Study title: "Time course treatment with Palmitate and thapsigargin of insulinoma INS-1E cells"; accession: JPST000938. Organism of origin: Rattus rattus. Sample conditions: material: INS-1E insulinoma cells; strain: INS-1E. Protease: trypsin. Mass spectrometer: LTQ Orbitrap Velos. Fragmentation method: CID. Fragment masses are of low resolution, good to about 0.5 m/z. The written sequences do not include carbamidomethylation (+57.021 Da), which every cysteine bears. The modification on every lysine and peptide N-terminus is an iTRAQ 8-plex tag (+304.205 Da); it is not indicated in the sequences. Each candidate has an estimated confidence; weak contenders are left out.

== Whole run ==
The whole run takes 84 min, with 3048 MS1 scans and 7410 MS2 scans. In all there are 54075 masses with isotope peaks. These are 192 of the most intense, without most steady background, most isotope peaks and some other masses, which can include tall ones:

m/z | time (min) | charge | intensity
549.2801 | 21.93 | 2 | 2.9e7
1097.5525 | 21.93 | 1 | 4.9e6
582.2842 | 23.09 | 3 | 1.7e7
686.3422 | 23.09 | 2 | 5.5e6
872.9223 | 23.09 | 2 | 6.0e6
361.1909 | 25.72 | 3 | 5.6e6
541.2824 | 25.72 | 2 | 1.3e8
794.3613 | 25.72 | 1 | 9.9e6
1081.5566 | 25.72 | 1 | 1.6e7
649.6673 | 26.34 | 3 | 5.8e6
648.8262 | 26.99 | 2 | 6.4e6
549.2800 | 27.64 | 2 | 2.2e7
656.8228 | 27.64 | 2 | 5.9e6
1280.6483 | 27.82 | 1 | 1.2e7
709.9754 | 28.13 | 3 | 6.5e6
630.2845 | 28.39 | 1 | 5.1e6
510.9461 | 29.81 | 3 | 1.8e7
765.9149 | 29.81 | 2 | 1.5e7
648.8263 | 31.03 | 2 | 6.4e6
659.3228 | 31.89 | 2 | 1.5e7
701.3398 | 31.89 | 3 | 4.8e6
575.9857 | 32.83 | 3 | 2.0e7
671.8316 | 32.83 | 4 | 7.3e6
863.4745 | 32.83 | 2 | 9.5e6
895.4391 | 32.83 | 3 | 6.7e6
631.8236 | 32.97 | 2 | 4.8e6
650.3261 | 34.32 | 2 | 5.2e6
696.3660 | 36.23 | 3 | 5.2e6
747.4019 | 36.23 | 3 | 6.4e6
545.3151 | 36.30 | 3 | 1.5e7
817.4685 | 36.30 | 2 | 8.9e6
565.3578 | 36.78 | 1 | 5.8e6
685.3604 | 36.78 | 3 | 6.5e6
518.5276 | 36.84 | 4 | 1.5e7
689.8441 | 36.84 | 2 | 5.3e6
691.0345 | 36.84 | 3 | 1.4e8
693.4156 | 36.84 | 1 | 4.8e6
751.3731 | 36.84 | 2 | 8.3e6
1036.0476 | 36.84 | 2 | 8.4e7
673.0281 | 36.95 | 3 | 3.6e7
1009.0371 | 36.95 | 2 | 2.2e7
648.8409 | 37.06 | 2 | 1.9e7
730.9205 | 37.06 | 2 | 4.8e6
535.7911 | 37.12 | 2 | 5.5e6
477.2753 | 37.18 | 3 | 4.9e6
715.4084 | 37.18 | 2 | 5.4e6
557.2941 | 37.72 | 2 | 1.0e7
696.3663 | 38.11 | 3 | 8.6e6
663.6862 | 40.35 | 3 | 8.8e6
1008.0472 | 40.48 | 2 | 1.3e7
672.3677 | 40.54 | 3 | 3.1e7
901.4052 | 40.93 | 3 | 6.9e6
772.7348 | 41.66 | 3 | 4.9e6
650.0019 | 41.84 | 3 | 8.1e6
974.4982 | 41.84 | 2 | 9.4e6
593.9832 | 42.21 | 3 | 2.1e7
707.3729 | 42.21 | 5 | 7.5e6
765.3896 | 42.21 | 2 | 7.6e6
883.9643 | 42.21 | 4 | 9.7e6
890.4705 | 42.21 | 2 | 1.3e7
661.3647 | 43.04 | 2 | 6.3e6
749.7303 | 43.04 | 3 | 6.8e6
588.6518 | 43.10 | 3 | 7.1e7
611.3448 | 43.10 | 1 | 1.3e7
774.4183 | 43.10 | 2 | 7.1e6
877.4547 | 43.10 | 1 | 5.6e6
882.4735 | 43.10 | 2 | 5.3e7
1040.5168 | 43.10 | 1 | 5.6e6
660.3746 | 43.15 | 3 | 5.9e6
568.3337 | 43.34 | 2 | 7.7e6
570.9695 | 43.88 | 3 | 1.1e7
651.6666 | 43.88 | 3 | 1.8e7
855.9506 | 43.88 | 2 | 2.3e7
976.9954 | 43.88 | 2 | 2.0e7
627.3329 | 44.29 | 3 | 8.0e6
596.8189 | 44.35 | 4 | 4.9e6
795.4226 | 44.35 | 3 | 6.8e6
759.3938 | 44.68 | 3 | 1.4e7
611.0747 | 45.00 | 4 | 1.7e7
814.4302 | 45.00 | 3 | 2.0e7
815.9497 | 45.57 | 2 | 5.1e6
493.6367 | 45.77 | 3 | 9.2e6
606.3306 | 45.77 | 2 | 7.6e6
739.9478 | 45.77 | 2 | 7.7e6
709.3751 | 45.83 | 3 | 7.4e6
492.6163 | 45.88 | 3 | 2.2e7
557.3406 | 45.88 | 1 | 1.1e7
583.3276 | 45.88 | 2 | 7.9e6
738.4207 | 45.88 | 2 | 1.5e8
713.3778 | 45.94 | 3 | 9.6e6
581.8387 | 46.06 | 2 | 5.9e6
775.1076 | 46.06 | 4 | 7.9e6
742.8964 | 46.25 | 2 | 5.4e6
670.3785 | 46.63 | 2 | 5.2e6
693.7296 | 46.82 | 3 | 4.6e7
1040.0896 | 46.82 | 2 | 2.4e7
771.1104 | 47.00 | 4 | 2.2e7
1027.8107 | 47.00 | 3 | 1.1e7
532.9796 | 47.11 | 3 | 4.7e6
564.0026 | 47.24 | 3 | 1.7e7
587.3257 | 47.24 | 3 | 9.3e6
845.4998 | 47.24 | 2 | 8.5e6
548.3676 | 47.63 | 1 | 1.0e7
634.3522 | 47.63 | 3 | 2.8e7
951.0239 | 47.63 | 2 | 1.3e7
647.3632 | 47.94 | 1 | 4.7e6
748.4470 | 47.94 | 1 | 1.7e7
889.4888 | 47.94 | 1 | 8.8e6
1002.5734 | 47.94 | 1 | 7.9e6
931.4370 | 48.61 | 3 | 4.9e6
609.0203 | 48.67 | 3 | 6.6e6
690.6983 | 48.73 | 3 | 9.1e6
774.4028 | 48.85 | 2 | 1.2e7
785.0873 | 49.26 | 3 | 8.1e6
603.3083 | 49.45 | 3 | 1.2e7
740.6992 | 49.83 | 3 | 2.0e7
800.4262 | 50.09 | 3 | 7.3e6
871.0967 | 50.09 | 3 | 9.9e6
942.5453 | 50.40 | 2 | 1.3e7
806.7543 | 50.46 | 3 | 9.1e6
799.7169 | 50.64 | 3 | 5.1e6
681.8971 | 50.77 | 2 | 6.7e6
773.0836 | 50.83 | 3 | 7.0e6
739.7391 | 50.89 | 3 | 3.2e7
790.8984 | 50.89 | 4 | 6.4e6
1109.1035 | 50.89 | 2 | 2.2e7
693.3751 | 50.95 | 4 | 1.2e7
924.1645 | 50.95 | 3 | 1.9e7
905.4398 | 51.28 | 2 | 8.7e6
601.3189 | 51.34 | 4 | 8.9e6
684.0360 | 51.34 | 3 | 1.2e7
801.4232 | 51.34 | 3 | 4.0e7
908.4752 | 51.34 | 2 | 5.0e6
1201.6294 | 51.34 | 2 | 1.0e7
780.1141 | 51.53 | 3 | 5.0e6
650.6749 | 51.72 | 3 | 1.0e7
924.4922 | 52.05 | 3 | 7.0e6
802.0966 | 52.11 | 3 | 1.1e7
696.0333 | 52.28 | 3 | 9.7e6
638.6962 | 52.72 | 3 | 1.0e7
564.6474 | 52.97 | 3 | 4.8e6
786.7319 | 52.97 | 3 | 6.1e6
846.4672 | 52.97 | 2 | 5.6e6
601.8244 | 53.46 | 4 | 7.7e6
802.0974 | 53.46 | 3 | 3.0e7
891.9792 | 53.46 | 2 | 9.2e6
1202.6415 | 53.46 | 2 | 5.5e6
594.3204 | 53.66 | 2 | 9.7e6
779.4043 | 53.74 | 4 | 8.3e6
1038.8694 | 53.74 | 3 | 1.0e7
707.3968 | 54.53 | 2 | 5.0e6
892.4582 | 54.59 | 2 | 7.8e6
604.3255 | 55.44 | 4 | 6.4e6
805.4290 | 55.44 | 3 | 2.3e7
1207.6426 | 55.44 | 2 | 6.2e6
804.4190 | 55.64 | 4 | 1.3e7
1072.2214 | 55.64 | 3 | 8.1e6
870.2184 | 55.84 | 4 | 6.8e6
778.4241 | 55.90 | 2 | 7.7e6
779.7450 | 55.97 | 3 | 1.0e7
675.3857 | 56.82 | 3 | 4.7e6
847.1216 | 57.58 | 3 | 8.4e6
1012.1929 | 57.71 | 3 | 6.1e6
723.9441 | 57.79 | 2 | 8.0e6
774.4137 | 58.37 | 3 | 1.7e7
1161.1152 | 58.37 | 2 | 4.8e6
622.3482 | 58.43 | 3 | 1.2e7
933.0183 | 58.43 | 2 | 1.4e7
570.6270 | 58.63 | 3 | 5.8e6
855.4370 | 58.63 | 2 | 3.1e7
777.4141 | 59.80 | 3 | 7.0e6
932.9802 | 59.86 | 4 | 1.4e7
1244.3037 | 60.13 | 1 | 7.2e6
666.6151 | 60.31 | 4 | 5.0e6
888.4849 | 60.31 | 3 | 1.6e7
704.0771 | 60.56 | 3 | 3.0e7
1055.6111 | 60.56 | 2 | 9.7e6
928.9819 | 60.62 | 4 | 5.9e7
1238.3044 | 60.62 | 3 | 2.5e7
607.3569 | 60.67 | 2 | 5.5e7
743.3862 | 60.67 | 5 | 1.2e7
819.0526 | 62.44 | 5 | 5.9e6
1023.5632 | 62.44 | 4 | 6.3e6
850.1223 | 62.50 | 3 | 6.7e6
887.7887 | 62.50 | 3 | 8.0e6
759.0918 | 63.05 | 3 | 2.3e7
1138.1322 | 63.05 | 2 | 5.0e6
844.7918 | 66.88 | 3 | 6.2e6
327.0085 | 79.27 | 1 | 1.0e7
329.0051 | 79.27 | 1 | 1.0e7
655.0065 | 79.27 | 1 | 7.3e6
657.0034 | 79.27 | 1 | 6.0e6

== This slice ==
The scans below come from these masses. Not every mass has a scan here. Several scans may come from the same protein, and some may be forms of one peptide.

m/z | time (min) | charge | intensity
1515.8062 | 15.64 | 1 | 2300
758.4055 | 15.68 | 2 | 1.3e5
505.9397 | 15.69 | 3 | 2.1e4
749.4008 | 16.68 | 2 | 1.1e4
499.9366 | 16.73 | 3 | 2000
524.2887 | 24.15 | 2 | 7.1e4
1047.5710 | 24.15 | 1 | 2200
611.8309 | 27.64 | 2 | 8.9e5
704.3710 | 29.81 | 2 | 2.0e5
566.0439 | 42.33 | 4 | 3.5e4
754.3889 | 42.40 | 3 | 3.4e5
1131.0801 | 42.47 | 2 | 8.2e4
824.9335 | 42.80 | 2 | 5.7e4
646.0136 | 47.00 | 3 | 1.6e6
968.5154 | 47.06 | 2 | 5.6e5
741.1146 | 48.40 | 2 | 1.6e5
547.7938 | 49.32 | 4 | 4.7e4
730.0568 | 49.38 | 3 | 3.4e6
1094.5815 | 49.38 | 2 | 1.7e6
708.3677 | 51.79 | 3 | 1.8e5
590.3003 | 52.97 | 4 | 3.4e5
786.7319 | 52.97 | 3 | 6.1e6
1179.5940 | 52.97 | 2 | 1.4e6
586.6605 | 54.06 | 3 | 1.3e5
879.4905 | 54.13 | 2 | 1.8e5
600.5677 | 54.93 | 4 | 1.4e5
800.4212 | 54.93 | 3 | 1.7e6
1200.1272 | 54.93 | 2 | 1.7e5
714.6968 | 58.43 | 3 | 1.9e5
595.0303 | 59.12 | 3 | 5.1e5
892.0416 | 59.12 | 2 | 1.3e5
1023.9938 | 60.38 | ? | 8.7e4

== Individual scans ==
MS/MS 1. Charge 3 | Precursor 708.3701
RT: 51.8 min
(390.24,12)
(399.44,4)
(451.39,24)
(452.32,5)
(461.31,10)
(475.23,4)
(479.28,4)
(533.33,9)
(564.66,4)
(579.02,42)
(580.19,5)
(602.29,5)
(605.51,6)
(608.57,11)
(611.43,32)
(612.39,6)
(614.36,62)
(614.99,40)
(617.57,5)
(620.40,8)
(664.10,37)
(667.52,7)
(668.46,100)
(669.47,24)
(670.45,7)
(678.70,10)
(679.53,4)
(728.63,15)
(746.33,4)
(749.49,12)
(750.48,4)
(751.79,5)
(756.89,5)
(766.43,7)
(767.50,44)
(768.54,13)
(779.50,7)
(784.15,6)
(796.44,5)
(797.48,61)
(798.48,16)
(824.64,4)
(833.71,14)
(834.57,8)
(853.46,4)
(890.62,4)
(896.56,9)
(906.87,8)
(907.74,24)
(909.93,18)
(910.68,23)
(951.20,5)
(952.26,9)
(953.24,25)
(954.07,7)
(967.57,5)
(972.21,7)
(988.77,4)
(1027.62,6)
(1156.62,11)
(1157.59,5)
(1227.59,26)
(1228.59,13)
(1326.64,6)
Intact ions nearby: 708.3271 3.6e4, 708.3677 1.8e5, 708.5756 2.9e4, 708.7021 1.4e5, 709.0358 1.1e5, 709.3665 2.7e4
Match: DLSFPYEAVEGCK
P(correct): 99%
Protein: A-kinase anchor protein 1, mitochondrial (Akap1, O88884, Rattus norvegicus)
Explained peaks:
668.46 → y3
614.36 → b8(2+)
797.48 → y4
767.50 → b4
579.02 → b7(2+)
664.10 → b9(2+)
611.43 → y2
1227.59 → b8
451.39 → y1
669.47 → y3 M+1
798.48 → y4 M+1
728.63 → b10(2+)
1228.59 → b8 M+1
768.54 → b4 M+1
749.49 → b4-H2O
1156.62 → b7
896.56 → y5
533.33 → b2
620.40 → b3
779.50 → y4-H2O
1326.64 → b9
1027.62 → b6
612.39 → y2 M+1
605.51 → b8-H2O(2+)
452.32 → y1 M+1
756.89 → b11(2+)
1157.59 → b7 M+1
967.57 → y6
750.48 → b4-H2O M+1
399.44 → y4(2+)

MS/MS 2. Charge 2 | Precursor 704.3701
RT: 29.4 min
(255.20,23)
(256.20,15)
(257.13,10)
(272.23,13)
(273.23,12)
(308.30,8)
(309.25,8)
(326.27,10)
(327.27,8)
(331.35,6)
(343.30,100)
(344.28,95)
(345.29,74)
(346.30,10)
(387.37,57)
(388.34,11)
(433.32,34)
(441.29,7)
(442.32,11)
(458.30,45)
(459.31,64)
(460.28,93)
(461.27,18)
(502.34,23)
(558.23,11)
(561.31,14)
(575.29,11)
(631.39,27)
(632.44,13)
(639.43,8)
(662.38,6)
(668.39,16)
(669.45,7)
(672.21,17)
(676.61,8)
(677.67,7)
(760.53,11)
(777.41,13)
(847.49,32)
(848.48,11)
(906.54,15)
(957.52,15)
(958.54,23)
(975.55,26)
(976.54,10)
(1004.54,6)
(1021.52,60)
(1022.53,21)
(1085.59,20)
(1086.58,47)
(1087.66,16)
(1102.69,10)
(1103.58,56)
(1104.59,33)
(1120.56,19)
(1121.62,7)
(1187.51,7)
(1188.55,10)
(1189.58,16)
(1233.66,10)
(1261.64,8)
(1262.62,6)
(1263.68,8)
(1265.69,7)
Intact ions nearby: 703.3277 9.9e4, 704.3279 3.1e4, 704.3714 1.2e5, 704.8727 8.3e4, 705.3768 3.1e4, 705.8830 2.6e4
Match: QQSEEDVLR
P(correct): 99%
Protein: CUGBP, Elav-like family member 5 (Celf5, D4A8V0, Rattus norvegicus)
Explained peaks:
1021.52 → b6
387.37 → y3
1103.58 → b7-NH3
433.32 → b1
1104.59 → b7-NH3 M+1
847.49 → y7
631.39 → y5 or b3-NH3
975.55 → y8
502.34 → y4
958.54 → y8-NH3
1022.53 → b6 M+1
1120.56 → b7
906.54 → b5
957.52 → y8-H2O
561.31 → b2
777.41 → b4
848.48 → y7 M+1
388.34 → y3 M+1
1233.66 → b8
976.54 → y8 M+1
1121.62 → b7 M+1
1004.54 → b6-NH3

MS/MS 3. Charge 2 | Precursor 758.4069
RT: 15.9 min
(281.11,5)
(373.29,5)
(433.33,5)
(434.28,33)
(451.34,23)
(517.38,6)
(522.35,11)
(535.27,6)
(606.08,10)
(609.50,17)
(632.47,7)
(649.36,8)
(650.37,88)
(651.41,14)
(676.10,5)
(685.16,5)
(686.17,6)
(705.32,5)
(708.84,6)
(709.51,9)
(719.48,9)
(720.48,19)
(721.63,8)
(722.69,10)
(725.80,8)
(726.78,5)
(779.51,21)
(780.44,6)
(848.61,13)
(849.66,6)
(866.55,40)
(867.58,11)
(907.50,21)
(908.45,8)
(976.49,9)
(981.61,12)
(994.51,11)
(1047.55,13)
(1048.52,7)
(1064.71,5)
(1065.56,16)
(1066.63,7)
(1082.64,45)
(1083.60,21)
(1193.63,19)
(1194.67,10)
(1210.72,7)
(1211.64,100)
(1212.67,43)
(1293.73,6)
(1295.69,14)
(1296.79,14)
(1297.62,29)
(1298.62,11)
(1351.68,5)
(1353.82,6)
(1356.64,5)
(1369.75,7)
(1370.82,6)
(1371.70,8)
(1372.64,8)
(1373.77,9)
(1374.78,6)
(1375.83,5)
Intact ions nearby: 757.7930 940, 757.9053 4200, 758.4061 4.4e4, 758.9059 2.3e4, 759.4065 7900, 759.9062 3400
Match: ETDEQSAK
P(correct): 99%
Protein: RNA-binding motif protein, X-linked 2 (Rbmx2, B0BN49, Rattus norvegicus)
Explained peaks:
650.37 → b3
1082.64 → y7
866.55 → y5
434.28 → b1
451.34 → y1
907.50 → b5
1083.60 → y7 M+1
779.51 → b4
720.48 → y4-NH3
609.50 → y3
1065.56 → b7
651.41 → b3 M+1
1047.55 → b7-H2O
848.61 → y5-H2O
981.61 → y6
522.35 → y2
867.58 → y5 M+1
994.51 → b6
719.48 → y4-H2O
976.49 → b6-H2O
908.45 → b5 M+1
721.63 → y4-NH3 M+1
632.47 → b3-H2O
1066.63 → b7 M+1
780.44 → b4 M+1
535.27 → b2
517.38 → b2-H2O
849.66 → y5-H2O M+1
1064.71 → y7-H2O
433.33 → y1-H2O

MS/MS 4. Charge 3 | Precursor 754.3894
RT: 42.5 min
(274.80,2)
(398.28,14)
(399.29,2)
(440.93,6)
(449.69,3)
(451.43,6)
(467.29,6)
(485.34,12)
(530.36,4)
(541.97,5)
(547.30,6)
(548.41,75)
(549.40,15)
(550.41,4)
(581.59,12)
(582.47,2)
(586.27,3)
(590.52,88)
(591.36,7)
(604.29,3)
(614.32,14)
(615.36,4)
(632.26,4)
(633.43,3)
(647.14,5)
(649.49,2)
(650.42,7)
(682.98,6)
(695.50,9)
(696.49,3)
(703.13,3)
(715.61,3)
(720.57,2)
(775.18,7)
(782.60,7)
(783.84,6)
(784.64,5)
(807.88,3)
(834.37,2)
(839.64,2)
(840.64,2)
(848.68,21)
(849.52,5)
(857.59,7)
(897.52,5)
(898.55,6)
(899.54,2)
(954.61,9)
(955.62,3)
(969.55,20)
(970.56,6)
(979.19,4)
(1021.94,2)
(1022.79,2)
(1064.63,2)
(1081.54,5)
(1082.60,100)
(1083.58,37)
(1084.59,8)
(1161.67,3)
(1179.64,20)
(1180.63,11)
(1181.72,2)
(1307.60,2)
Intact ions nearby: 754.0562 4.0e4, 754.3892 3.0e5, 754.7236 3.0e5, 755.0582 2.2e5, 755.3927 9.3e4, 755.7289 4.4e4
Match: SEETM[+15.9949]ALPQGDSFPK
P(correct): 99%
Protein: Dynamin-binding protein (Dnmbp, M0R4F8, Rattus norvegicus)
Explained peaks:
1082.60 → y7 or b7
590.52 → y8(2+) or b8(2+)
548.41 → y2
848.68 → b13-H2O(2+)
1179.64 → b8 or y8
969.55 → b6
549.40 → y2 M+1
485.34 → b6(2+)
581.59 → b8-H2O(2+) or y8-H2O(2+)
695.50 → y3
954.61 → y6
857.59 → b13(2+)
650.42 → b3
782.60 → y4
451.43 → y1
970.56 → b6 M+1
898.55 → b5
647.14 → y9(2+)
897.52 → y5
955.62 → y6 M+1
696.49 → y3 M+1
274.80 → y2(2+)
899.54 → b5 M+1

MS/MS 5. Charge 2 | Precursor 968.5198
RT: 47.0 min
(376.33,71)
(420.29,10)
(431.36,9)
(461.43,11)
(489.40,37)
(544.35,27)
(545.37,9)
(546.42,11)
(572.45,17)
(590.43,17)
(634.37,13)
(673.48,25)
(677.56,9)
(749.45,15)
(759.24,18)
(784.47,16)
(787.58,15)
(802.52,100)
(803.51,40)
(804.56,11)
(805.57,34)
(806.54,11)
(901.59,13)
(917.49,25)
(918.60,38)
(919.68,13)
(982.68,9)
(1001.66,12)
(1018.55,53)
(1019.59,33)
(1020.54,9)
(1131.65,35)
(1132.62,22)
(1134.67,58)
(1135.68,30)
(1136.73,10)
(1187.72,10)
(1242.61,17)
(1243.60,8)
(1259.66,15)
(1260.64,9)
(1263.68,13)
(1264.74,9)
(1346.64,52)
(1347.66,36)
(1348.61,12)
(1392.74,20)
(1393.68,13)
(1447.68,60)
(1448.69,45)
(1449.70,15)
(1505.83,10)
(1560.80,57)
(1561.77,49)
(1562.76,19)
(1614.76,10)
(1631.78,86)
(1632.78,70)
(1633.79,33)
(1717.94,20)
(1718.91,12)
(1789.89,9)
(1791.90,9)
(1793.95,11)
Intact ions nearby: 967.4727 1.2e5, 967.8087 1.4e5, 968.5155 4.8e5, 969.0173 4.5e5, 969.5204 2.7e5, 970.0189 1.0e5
Match: ALTSQLTDEELAQGR
P(correct): 99%
Protein: Malic enzyme (Me2, A0A0G2K502, Rattus norvegicus)
Explained peaks:
802.52 → y7
376.33 → b1
1447.68 → y13
1134.67 → b8
1560.80 → y14
1018.55 → y9
1346.64 → y12
1561.77 → y14 M+1
1448.69 → y13 M+1
803.51 → y7 M+1
918.60 → b6
489.40 → b2
1347.66 → y12 M+1
1131.65 → y10
805.57 → b5
1135.68 → b8 M+1
544.35 → y5
673.48 → y6
917.49 → y8
1132.62 → y10 M+1
1392.74 → b10
1242.61 → y11-NH3
572.45 → b3-H2O
590.43 → b3
784.47 → y7-H2O
787.58 → b5-H2O
1259.66 → y11
1263.68 → b9
919.68 → b6 M+1
901.59 → b6-NH3
1393.68 → b10 M+1
1001.66 → b7-H2O
461.43 → a2
806.54 → b5 M+1
1505.83 → b11
431.36 → y4
545.37 → y5 M+1
1260.64 → y11 M+1
677.56 → b4
1264.74 → b9 M+1
1243.60 → y11-NH3 M+1

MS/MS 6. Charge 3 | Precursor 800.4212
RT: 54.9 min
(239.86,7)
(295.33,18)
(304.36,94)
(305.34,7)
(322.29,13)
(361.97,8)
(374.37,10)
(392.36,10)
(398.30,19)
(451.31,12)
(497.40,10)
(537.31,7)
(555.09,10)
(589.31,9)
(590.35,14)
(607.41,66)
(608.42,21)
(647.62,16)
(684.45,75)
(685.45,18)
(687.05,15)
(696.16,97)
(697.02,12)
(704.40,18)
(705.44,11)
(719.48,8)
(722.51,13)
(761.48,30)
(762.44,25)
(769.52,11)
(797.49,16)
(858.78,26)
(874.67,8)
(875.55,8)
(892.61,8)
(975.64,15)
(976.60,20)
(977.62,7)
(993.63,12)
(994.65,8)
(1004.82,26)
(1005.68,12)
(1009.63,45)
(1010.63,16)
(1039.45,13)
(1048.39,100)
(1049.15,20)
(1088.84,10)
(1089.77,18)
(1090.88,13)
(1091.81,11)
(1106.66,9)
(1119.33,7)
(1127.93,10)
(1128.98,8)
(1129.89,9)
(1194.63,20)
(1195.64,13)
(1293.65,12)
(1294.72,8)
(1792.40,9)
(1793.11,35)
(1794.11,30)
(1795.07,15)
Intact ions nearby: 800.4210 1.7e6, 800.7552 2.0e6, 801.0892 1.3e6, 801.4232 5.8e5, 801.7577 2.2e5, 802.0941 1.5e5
Match: SYELPDGQVITIGN[+0.9840]ERFR
P(correct): 99%
Protein: Actin, cytoplasmic 2 (Actg1, P63259, Rattus norvegicus) (or a close relative)
Explained peaks:
696.16 → y12(2+)
304.36 → y4(2+)
684.45 → b3
607.41 → y4
1009.63 → b6
1793.11 → b14
1794.11 → b14 M+1
761.48 → y6-H2O
858.78 → y15(2+)
1004.82 → y17(2+)
608.42 → y4 M+1
976.60 → y8-NH3
1194.63 → b8
685.45 → b3 M+1
797.49 → b4
647.62 → b9(2+)
1010.63 → b6 M+1
975.64 → y8-H2O
687.05 → y12-H2O(2+)
590.35 → y4-NH3
322.29 → y2
1039.45 → b16(2+)
1195.64 → b8 M+1
722.51 → y5
1293.65 → b9
993.63 → y8
769.52 → a4
497.40 → y8(2+)
392.36 → b1
1106.66 → y9
589.31 → y4-H2O
994.65 → y8 M+1
892.61 → y7
361.97 → y5(2+)
1294.72 → b9 M+1
239.86 → y3(2+)
537.31 → b2-H2O
977.62 → y8-NH3 M+1

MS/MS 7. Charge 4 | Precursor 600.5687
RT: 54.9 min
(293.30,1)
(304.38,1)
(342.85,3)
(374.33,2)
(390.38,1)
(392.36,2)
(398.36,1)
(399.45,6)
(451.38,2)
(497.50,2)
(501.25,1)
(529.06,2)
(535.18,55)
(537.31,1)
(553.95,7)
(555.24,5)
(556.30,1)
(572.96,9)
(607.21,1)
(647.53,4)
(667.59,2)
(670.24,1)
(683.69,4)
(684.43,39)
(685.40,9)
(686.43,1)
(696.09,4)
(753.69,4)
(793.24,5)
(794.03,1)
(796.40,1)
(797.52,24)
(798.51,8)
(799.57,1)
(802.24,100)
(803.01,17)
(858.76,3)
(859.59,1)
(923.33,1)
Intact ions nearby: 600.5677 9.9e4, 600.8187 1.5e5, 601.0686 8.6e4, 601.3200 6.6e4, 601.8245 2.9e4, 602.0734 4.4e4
The same neutral mass as scan 6, at another charge and at about the same time. Shared peaks include scan 6's b1, b3, b4, b9(2+), y12(2+) and y15(2+).
Match: SYELPDGQVITIGN[+0.9840]ERFR
P(correct): 95%
Protein: Actin, cytoplasmic 2 (Actg1, P63259, Rattus norvegicus) (or a close relative)
Explained peaks:
802.24 → y14(2+)
535.18 → y14(3+)
684.43 → b3
797.52 → b4
572.96 → y15(3+)
685.40 → b3 M+1
798.51 → b4 M+1
553.95 → y9(2+)
555.24 → b2
647.53 → b9(2+)
696.09 → y12(2+)
753.69 → y13(2+)
858.76 → y15(2+)
392.36 → b1
556.30 → b2 M+1

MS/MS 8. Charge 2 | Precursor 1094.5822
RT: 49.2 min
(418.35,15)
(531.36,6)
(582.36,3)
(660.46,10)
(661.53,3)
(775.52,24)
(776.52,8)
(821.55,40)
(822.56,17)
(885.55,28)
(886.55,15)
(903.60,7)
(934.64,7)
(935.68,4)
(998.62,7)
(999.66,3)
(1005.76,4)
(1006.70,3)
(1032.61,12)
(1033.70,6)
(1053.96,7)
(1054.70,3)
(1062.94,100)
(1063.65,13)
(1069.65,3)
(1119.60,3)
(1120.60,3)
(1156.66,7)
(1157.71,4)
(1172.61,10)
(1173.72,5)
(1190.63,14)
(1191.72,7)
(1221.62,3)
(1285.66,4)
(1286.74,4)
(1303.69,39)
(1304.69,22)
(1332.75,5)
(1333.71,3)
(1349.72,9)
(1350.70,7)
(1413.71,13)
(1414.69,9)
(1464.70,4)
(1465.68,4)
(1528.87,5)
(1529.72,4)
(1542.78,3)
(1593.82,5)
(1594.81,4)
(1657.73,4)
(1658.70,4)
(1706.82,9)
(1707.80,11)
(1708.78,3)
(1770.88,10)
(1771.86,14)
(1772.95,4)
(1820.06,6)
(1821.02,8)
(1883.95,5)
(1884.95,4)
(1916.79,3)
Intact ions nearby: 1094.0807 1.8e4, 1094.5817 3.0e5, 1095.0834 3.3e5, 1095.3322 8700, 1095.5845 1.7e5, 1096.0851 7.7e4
Match: ILEDQESALPAAM[+15.9949]VQPR
P(correct): 99%
Protein: 6-phosphogluconolactonase (Pgls, P85971, Rattus norvegicus)
Explained peaks:
1303.69 → b9
885.55 → b5-H2O or y8
775.52 → b4
1304.69 → b9 M+1
418.35 → b1
1771.86 → b14-NH3
1190.63 → b8
1413.71 → y13
1032.61 → b6
1172.61 → b8-H2O
660.46 → b3
1770.88 → y16
1414.69 → y13 M+1
776.52 → b4 M+1
1191.72 → b8 M+1
1156.66 → y11
998.62 → y9
903.60 → b5
531.36 → b2
1033.70 → b6 M+1
1528.87 → y14
1529.72 → y14 M+1
1772.95 → b14-NH3 M+1
1657.73 → y15
1157.71 → y11 M+1
1658.70 → y15 M+1
1119.60 → b7
999.66 → y9 M+1
661.53 → b3 M+1
1542.78 → b12
1069.65 → y10
1120.60 → b7 M+1

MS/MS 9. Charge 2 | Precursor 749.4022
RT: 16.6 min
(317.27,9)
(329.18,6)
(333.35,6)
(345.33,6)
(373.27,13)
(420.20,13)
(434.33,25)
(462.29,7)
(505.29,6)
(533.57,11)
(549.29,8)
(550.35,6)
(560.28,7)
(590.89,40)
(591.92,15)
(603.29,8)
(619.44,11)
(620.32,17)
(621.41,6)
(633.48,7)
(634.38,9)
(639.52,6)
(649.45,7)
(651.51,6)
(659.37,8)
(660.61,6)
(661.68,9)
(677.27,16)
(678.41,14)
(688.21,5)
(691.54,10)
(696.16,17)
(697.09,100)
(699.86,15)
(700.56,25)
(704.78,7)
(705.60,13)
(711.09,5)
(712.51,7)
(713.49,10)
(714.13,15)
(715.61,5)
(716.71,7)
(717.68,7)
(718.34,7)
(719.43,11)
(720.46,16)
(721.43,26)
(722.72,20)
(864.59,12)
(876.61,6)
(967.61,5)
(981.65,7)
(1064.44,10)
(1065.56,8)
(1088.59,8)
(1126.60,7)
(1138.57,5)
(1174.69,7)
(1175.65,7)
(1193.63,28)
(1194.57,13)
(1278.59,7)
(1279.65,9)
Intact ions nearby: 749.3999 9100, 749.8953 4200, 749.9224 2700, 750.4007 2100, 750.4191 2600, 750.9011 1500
Match: EAEKNPDS
P(correct): 85%
Protein: Zinc finger and BTB domain containing 39 (Zbtb39, A0A8I6ARN3, Rattus norvegicus)
Explained peaks:
697.09 → b7(2+)
590.89 → b5(2+)
434.33 → b1
864.59 → y5
1064.44 → y7
634.38 → b3
1065.56 → y7 M+1
505.29 → b2

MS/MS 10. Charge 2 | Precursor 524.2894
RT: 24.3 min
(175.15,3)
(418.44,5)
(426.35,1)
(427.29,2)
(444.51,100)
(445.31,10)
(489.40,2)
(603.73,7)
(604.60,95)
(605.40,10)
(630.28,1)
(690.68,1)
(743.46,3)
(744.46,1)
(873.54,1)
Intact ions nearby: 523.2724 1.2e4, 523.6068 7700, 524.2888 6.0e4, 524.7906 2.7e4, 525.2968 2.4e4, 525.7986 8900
Match: LADPGDR
P(correct): 90%
Protein: Phospholipid scramblase 3 (Plscr3, Q6QBQ4, Rattus norvegicus)
Explained peaks:
444.51 → y4
604.60 → b3
605.40 → b3 M+1
418.44 → b1
175.15 → y1
489.40 → b2
427.29 → y4-NH3
873.54 → b6
426.35 → y4-H2O

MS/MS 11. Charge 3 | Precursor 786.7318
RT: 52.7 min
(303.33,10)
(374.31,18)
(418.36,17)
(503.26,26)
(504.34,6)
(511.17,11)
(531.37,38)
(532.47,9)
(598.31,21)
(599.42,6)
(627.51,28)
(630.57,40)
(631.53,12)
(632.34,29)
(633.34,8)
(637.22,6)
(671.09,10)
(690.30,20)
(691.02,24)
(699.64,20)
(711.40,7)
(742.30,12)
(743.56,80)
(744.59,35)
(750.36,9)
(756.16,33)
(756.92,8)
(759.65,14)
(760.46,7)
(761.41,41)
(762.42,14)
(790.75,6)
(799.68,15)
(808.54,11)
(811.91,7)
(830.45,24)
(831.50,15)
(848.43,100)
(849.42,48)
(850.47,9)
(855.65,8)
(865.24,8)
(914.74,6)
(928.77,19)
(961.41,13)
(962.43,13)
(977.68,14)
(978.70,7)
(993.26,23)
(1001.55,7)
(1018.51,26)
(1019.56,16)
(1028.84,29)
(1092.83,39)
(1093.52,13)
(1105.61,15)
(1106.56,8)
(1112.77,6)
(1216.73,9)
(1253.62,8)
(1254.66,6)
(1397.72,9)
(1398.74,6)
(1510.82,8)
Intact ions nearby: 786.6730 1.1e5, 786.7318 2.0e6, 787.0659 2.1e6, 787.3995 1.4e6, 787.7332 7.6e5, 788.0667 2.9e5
Match: LIVISM[+15.9949]M[+15.9949]ESGLSEEEAQR
P(correct): 99%
Protein: Malic enzyme (Me2, A0A0G2K502, Rattus norvegicus)
Explained peaks:
848.43 → y7
743.56 → b4
849.42 → y7 M+1
761.41 → y6
630.57 → b3
1092.83 → b17(2+)
531.37 → b2
744.59 → b4 M+1
756.16 → b11(2+)
1028.84 → b16(2+)
632.34 → y5
627.51 → b8(2+)
503.26 → y4
1018.51 → y9
830.45 → b5 or y7-H2O
993.26 → b15(2+)
699.64 → b10(2+)
928.77 → b14(2+)
374.31 → y3
418.36 → b1
1019.56 → y9 M+1
799.68 → b12(2+)
1105.61 → y10
977.68 → b6
762.42 → y6 M+1
961.41 → y8
631.53 → b3 M+1
808.54 → y14(2+)
303.33 → y2
671.09 → b9(2+)
1397.72 → b10
532.47 → b2 M+1
633.34 → y5 M+1
1253.62 → b8
1106.56 → y10 M+1
865.24 → y15(2+)
1510.82 → b11
978.70 → b6 M+1
1001.55 → y9-NH3
504.34 → y4 M+1
1398.74 → b10 M+1
914.74 → y16(2+)
1254.66 → b8 M+1
790.75 → b12-H2O(2+)

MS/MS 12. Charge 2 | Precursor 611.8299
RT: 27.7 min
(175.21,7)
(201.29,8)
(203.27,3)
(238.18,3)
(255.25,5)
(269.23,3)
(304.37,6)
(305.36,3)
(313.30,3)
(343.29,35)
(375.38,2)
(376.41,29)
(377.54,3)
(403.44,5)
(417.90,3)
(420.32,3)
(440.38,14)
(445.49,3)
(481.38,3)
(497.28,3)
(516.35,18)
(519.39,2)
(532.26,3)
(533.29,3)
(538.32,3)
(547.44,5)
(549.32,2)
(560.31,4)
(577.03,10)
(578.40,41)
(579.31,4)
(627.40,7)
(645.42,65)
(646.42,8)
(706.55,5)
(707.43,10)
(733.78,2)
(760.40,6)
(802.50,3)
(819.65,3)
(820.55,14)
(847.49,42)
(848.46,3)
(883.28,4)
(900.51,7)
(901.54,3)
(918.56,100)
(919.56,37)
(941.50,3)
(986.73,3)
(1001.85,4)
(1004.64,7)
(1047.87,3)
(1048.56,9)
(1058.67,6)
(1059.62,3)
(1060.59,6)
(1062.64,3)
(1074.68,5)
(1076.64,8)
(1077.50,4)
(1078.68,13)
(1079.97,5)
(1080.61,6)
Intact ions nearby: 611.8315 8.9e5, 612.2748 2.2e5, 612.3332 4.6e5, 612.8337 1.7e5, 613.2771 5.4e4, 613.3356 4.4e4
Match: ASDELVER
P(correct): 99%
Protein: Sentrin-specific protease 7 (Senp7, D3ZF42, Rattus norvegicus)
Explained peaks:
645.42 → y5
847.49 → y7
578.40 → b3
376.41 → b1
516.35 → y4
820.55 → b5
707.43 → b4
1048.56 → b7
646.42 → y5 M+1
175.21 → y1
627.40 → y5-H2O
760.40 → y6
304.37 → y2
403.44 → y3
579.31 → b3 M+1
560.31 → b3-H2O
802.50 → b5-H2O
848.46 → y7 M+1
377.54 → b1 M+1

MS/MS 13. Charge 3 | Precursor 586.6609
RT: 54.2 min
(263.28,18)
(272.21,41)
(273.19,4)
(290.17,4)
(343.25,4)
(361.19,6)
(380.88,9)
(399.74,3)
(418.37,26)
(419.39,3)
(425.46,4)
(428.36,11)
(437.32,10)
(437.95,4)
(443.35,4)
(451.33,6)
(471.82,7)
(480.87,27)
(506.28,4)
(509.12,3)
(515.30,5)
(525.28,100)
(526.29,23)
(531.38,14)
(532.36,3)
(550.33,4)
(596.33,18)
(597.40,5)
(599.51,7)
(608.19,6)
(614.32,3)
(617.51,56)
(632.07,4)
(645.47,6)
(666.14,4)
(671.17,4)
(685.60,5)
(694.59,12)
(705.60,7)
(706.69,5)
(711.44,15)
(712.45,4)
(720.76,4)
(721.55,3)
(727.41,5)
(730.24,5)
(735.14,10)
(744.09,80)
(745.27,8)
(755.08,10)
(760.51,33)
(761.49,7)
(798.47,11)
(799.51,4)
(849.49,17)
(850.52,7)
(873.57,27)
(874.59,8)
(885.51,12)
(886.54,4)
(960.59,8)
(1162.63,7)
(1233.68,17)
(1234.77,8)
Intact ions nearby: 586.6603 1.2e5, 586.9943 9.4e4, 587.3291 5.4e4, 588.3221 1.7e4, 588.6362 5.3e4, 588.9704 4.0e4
Match: ILNDLSSDAPGVPR
P(correct): 99%
Protein: Cyclic AMP-responsive element-binding protein 1 (Creb1, P15337, Rattus norvegicus)
Explained peaks:
525.28 → y5
744.09 → b12(2+)
617.51 → a3 or b9(2+)
272.21 → y2
760.51 → b4
480.87 → b6(2+)
873.57 → b5
418.37 → b1
526.29 → y5 M+1
596.33 → y6
263.28 → y5(2+)
1233.68 → b9
711.44 → y7
531.38 → b2
885.51 → y9
694.59 → b11(2+)
428.36 → y4
798.47 → y8
735.14 → b12-H2O(2+)
437.32 → b5(2+)
380.88 → b4(2+)
960.59 → b6
1234.77 → b9 M+1
874.59 → b5 M+1
761.49 → b4 M+1
1162.63 → b8
645.47 → b3
597.40 → y6 M+1
515.30 → b7-H2O(2+)
886.54 → y9 M+1
799.51 → y8 M+1
712.45 → y7 M+1
443.35 → y9(2+)
532.36 → b2 M+1
399.74 → y8(2+)
614.32 → y12(2+)
419.39 → b1 M+1

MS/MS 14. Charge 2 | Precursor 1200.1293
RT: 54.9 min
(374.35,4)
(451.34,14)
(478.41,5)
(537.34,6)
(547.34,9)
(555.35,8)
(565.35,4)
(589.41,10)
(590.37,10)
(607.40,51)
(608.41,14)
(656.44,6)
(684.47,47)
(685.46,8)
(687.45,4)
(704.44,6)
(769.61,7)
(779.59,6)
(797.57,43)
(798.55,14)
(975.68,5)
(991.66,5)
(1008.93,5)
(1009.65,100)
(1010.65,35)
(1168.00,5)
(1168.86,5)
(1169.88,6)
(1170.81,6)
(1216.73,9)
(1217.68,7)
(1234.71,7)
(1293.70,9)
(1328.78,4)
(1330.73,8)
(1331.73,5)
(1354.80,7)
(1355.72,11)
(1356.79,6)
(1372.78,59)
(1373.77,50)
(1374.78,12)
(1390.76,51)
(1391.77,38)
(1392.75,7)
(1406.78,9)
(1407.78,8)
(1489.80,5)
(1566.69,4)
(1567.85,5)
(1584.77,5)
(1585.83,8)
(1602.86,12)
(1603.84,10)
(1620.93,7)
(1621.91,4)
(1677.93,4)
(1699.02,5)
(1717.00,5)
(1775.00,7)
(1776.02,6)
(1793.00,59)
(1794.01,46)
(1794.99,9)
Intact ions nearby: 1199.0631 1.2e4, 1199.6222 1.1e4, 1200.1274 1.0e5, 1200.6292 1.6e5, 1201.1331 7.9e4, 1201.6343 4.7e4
The same neutral mass as scan 7, at another charge and at about the same time. The peaks in common include scan 7's b2, b3 and b4.
Match: SYELPDGQVITIGN[+0.9840]ERFR
P(correct): 99%
Protein: Actin, cytoplasmic 2 (Actg1, P63259, Rattus norvegicus) (or a close relative)
Explained peaks:
1009.65 → b6
1793.00 → b14
607.40 → y4
1390.76 → y12
684.47 → b3
1794.01 → b14 M+1
797.57 → b4
1391.77 → y12 M+1
1010.65 → b6 M+1
608.41 → y4 M+1
798.55 → b4 M+1
1602.86 → y14
589.41 → y4-H2O
1603.84 → y14 M+1
1293.70 → b9
1406.78 → b10
1407.78 → b10 M+1
1585.83 → y14-NH3
685.46 → b3 M+1
555.35 → b2
1620.93 → b12
769.61 → a4
1775.00 → b14-H2O
704.44 → y5-H2O
656.44 → a3
537.34 → b2-H2O
991.66 → b6-H2O
1699.02 → y15-NH3
975.68 → y8-H2O
1489.80 → b11-H2O
478.41 → y3
1621.91 → b12 M+1
1677.93 → b13

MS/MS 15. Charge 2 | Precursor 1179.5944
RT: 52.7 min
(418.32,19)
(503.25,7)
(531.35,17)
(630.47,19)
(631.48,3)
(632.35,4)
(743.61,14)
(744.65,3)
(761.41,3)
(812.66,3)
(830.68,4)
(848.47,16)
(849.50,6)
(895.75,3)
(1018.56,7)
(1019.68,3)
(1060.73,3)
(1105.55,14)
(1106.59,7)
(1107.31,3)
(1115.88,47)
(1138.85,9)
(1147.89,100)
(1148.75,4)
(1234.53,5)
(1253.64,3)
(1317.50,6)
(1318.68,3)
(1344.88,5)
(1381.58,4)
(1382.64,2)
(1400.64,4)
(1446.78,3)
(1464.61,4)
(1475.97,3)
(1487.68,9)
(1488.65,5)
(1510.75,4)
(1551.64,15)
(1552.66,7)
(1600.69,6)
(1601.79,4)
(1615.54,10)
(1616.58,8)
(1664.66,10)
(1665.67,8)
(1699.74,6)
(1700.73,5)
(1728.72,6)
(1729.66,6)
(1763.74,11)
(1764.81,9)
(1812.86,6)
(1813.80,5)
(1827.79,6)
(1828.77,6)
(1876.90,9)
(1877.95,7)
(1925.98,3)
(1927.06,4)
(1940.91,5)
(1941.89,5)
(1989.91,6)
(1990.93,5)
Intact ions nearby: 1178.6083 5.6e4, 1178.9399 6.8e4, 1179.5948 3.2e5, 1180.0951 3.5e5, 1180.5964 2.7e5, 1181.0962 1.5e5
Same neutral mass as scan 11, at another charge and at about the same time. Shared peaks include scan 11's b4, b8, y4, y5, y6, y7, y9 and y10.
Match: LIVISM[+15.9949]M[+15.9949]ESGLSEEEAQR
P(correct): 99%
Protein: Malic enzyme (Me2, A0A0G2K502, Rattus norvegicus)
Explained peaks:
630.47 → b3
418.32 → b1
531.35 → b2
848.47 → y7
743.61 → b4
1105.55 → y10
1615.54 → y14
1616.58 → y14 M+1
1018.56 → y9
503.25 → y4
1827.79 → y16
1828.77 → y16 M+1
849.50 → y7 M+1
1729.66 → y15 M+1
1728.72 → y15
1940.91 → y17
1941.89 → y17 M+1
1234.53 → y11
632.35 → y5
830.68 → b5
1381.58 → y12
744.65 → b4 M+1
631.48 → b3 M+1
761.41 → y6
1019.68 → y9 M+1
1253.64 → b8
812.66 → b5-H2O
1382.64 → y12 M+1

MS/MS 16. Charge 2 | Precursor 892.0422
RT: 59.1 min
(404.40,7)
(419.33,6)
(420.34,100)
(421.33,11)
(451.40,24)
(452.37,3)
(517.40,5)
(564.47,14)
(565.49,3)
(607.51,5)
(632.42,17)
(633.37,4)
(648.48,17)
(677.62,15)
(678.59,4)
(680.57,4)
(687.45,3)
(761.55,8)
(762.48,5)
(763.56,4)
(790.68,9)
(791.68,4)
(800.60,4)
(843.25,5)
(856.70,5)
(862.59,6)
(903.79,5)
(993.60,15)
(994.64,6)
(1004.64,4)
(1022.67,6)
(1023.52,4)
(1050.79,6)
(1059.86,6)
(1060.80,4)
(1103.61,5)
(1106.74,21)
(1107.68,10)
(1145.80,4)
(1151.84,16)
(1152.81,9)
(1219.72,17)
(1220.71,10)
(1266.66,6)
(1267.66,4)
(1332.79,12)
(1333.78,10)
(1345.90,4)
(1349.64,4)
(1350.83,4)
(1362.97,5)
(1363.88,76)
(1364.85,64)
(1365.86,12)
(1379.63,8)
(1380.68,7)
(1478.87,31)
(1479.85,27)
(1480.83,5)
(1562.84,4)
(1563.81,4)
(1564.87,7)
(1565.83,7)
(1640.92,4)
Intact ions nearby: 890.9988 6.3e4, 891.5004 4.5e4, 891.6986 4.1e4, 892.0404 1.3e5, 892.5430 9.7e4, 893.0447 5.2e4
Match: DPDTFLIIIK
P(correct): 99%
Protein: 3-hydroxyisobutyryl-CoA hydrolase, mitochondrial (Hibch, Q5XIE6, Rattus norvegicus)
Explained peaks:
420.34 → b1
1363.88 → y9
1364.85 → y9 M+1
451.40 → y1
1106.74 → b7
1219.72 → b8
632.42 → b3
1151.84 → y7
677.62 → y3
993.60 → b6
564.47 → y2
1332.79 → b9
421.33 → b1 M+1
1220.71 → b8 M+1
1107.68 → b7 M+1
1333.78 → b9 M+1
790.68 → y4
1152.81 → y7 M+1
994.64 → b6 M+1
862.59 → b5-H2O
1050.79 → y6
903.79 → y5
517.40 → b2
678.59 → y3 M+1
791.68 → y4 M+1
633.37 → b3 M+1
1345.90 → y9-H2O
565.49 → y2 M+1

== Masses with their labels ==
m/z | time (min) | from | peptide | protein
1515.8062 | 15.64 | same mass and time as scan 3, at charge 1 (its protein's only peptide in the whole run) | ETDEQSAK | Rbmx2 (rests on one peptide)
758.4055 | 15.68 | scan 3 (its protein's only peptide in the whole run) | ETDEQSAK | Rbmx2 (rests on one peptide)
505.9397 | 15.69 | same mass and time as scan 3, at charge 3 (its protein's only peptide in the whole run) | ETDEQSAK | Rbmx2 (rests on one peptide)
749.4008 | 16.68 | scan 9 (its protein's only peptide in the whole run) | EAEKNPDS | Zbtb39 (rests on one peptide)
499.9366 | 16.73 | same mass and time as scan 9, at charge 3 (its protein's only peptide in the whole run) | EAEKNPDS | Zbtb39 (rests on one peptide)
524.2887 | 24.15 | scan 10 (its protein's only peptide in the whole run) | LADPGDR | Plscr3 (rests on one peptide)
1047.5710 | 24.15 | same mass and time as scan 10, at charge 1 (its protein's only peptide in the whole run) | LADPGDR | Plscr3 (rests on one peptide)
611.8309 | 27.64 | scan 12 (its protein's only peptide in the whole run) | ASDELVER | Senp7 (rests on one peptide)
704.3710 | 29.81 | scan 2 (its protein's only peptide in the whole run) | QQSEEDVLR | Celf5 (rests on one peptide)
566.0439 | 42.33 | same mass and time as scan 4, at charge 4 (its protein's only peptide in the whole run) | SEETM[+15.9949]ALPQGDSFPK | Dnmbp (rests on one peptide)
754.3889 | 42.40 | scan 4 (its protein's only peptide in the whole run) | SEETM[+15.9949]ALPQGDSFPK | Dnmbp (rests on one peptide)
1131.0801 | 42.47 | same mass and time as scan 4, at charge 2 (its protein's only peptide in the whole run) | SEETM[+15.9949]ALPQGDSFPK | Dnmbp (rests on one peptide)
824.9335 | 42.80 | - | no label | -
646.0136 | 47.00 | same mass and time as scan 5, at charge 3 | ALTSQLTDEELAQGR | Me2
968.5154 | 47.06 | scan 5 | ALTSQLTDEELAQGR | Me2
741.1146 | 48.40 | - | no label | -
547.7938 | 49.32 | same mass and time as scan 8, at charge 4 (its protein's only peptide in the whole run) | ILEDQESALPAAM[+15.9949]VQPR | Pgls (rests on one peptide)
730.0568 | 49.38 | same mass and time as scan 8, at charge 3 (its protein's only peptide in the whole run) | ILEDQESALPAAM[+15.9949]VQPR | Pgls (rests on one peptide)
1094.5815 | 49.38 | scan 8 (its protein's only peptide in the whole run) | ILEDQESALPAAM[+15.9949]VQPR | Pgls (rests on one peptide)
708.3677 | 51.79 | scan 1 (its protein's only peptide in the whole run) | DLSFPYEAVEGCK | Akap1 (rests on one peptide)
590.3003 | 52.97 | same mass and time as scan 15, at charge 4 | LIVISM[+15.9949]M[+15.9949]ESGLSEEEAQR | Me2
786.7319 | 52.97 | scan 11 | LIVISM[+15.9949]M[+15.9949]ESGLSEEEAQR | Me2
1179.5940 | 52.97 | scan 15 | LIVISM[+15.9949]M[+15.9949]ESGLSEEEAQR | Me2
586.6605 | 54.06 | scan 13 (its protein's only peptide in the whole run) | ILNDLSSDAPGVPR | Creb1 (rests on one peptide)
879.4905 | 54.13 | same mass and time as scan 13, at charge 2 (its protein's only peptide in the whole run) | ILNDLSSDAPGVPR | Creb1 (rests on one peptide)
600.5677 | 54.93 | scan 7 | SYELPDGQVITIGN[+0.9840]ERFR | Actg1 (or a close relative)
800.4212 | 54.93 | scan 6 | SYELPDGQVITIGN[+0.9840]ERFR | Actg1 (or a close relative)
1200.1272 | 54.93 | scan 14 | SYELPDGQVITIGN[+0.9840]ERFR | Actg1 (or a close relative)
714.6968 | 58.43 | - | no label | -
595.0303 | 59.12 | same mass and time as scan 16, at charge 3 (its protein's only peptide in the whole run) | DPDTFLIIIK | Hibch (rests on one peptide)
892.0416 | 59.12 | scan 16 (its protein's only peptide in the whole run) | DPDTFLIIIK | Hibch (rests on one peptide)
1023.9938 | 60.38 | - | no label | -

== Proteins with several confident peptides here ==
- Scans 5, 11 and 15: 2 peptides of Malic enzyme (Me2, A0A0G2K502, Rattus norvegicus). These scans cover residues 336-353 and 511-525 of its 598 residues.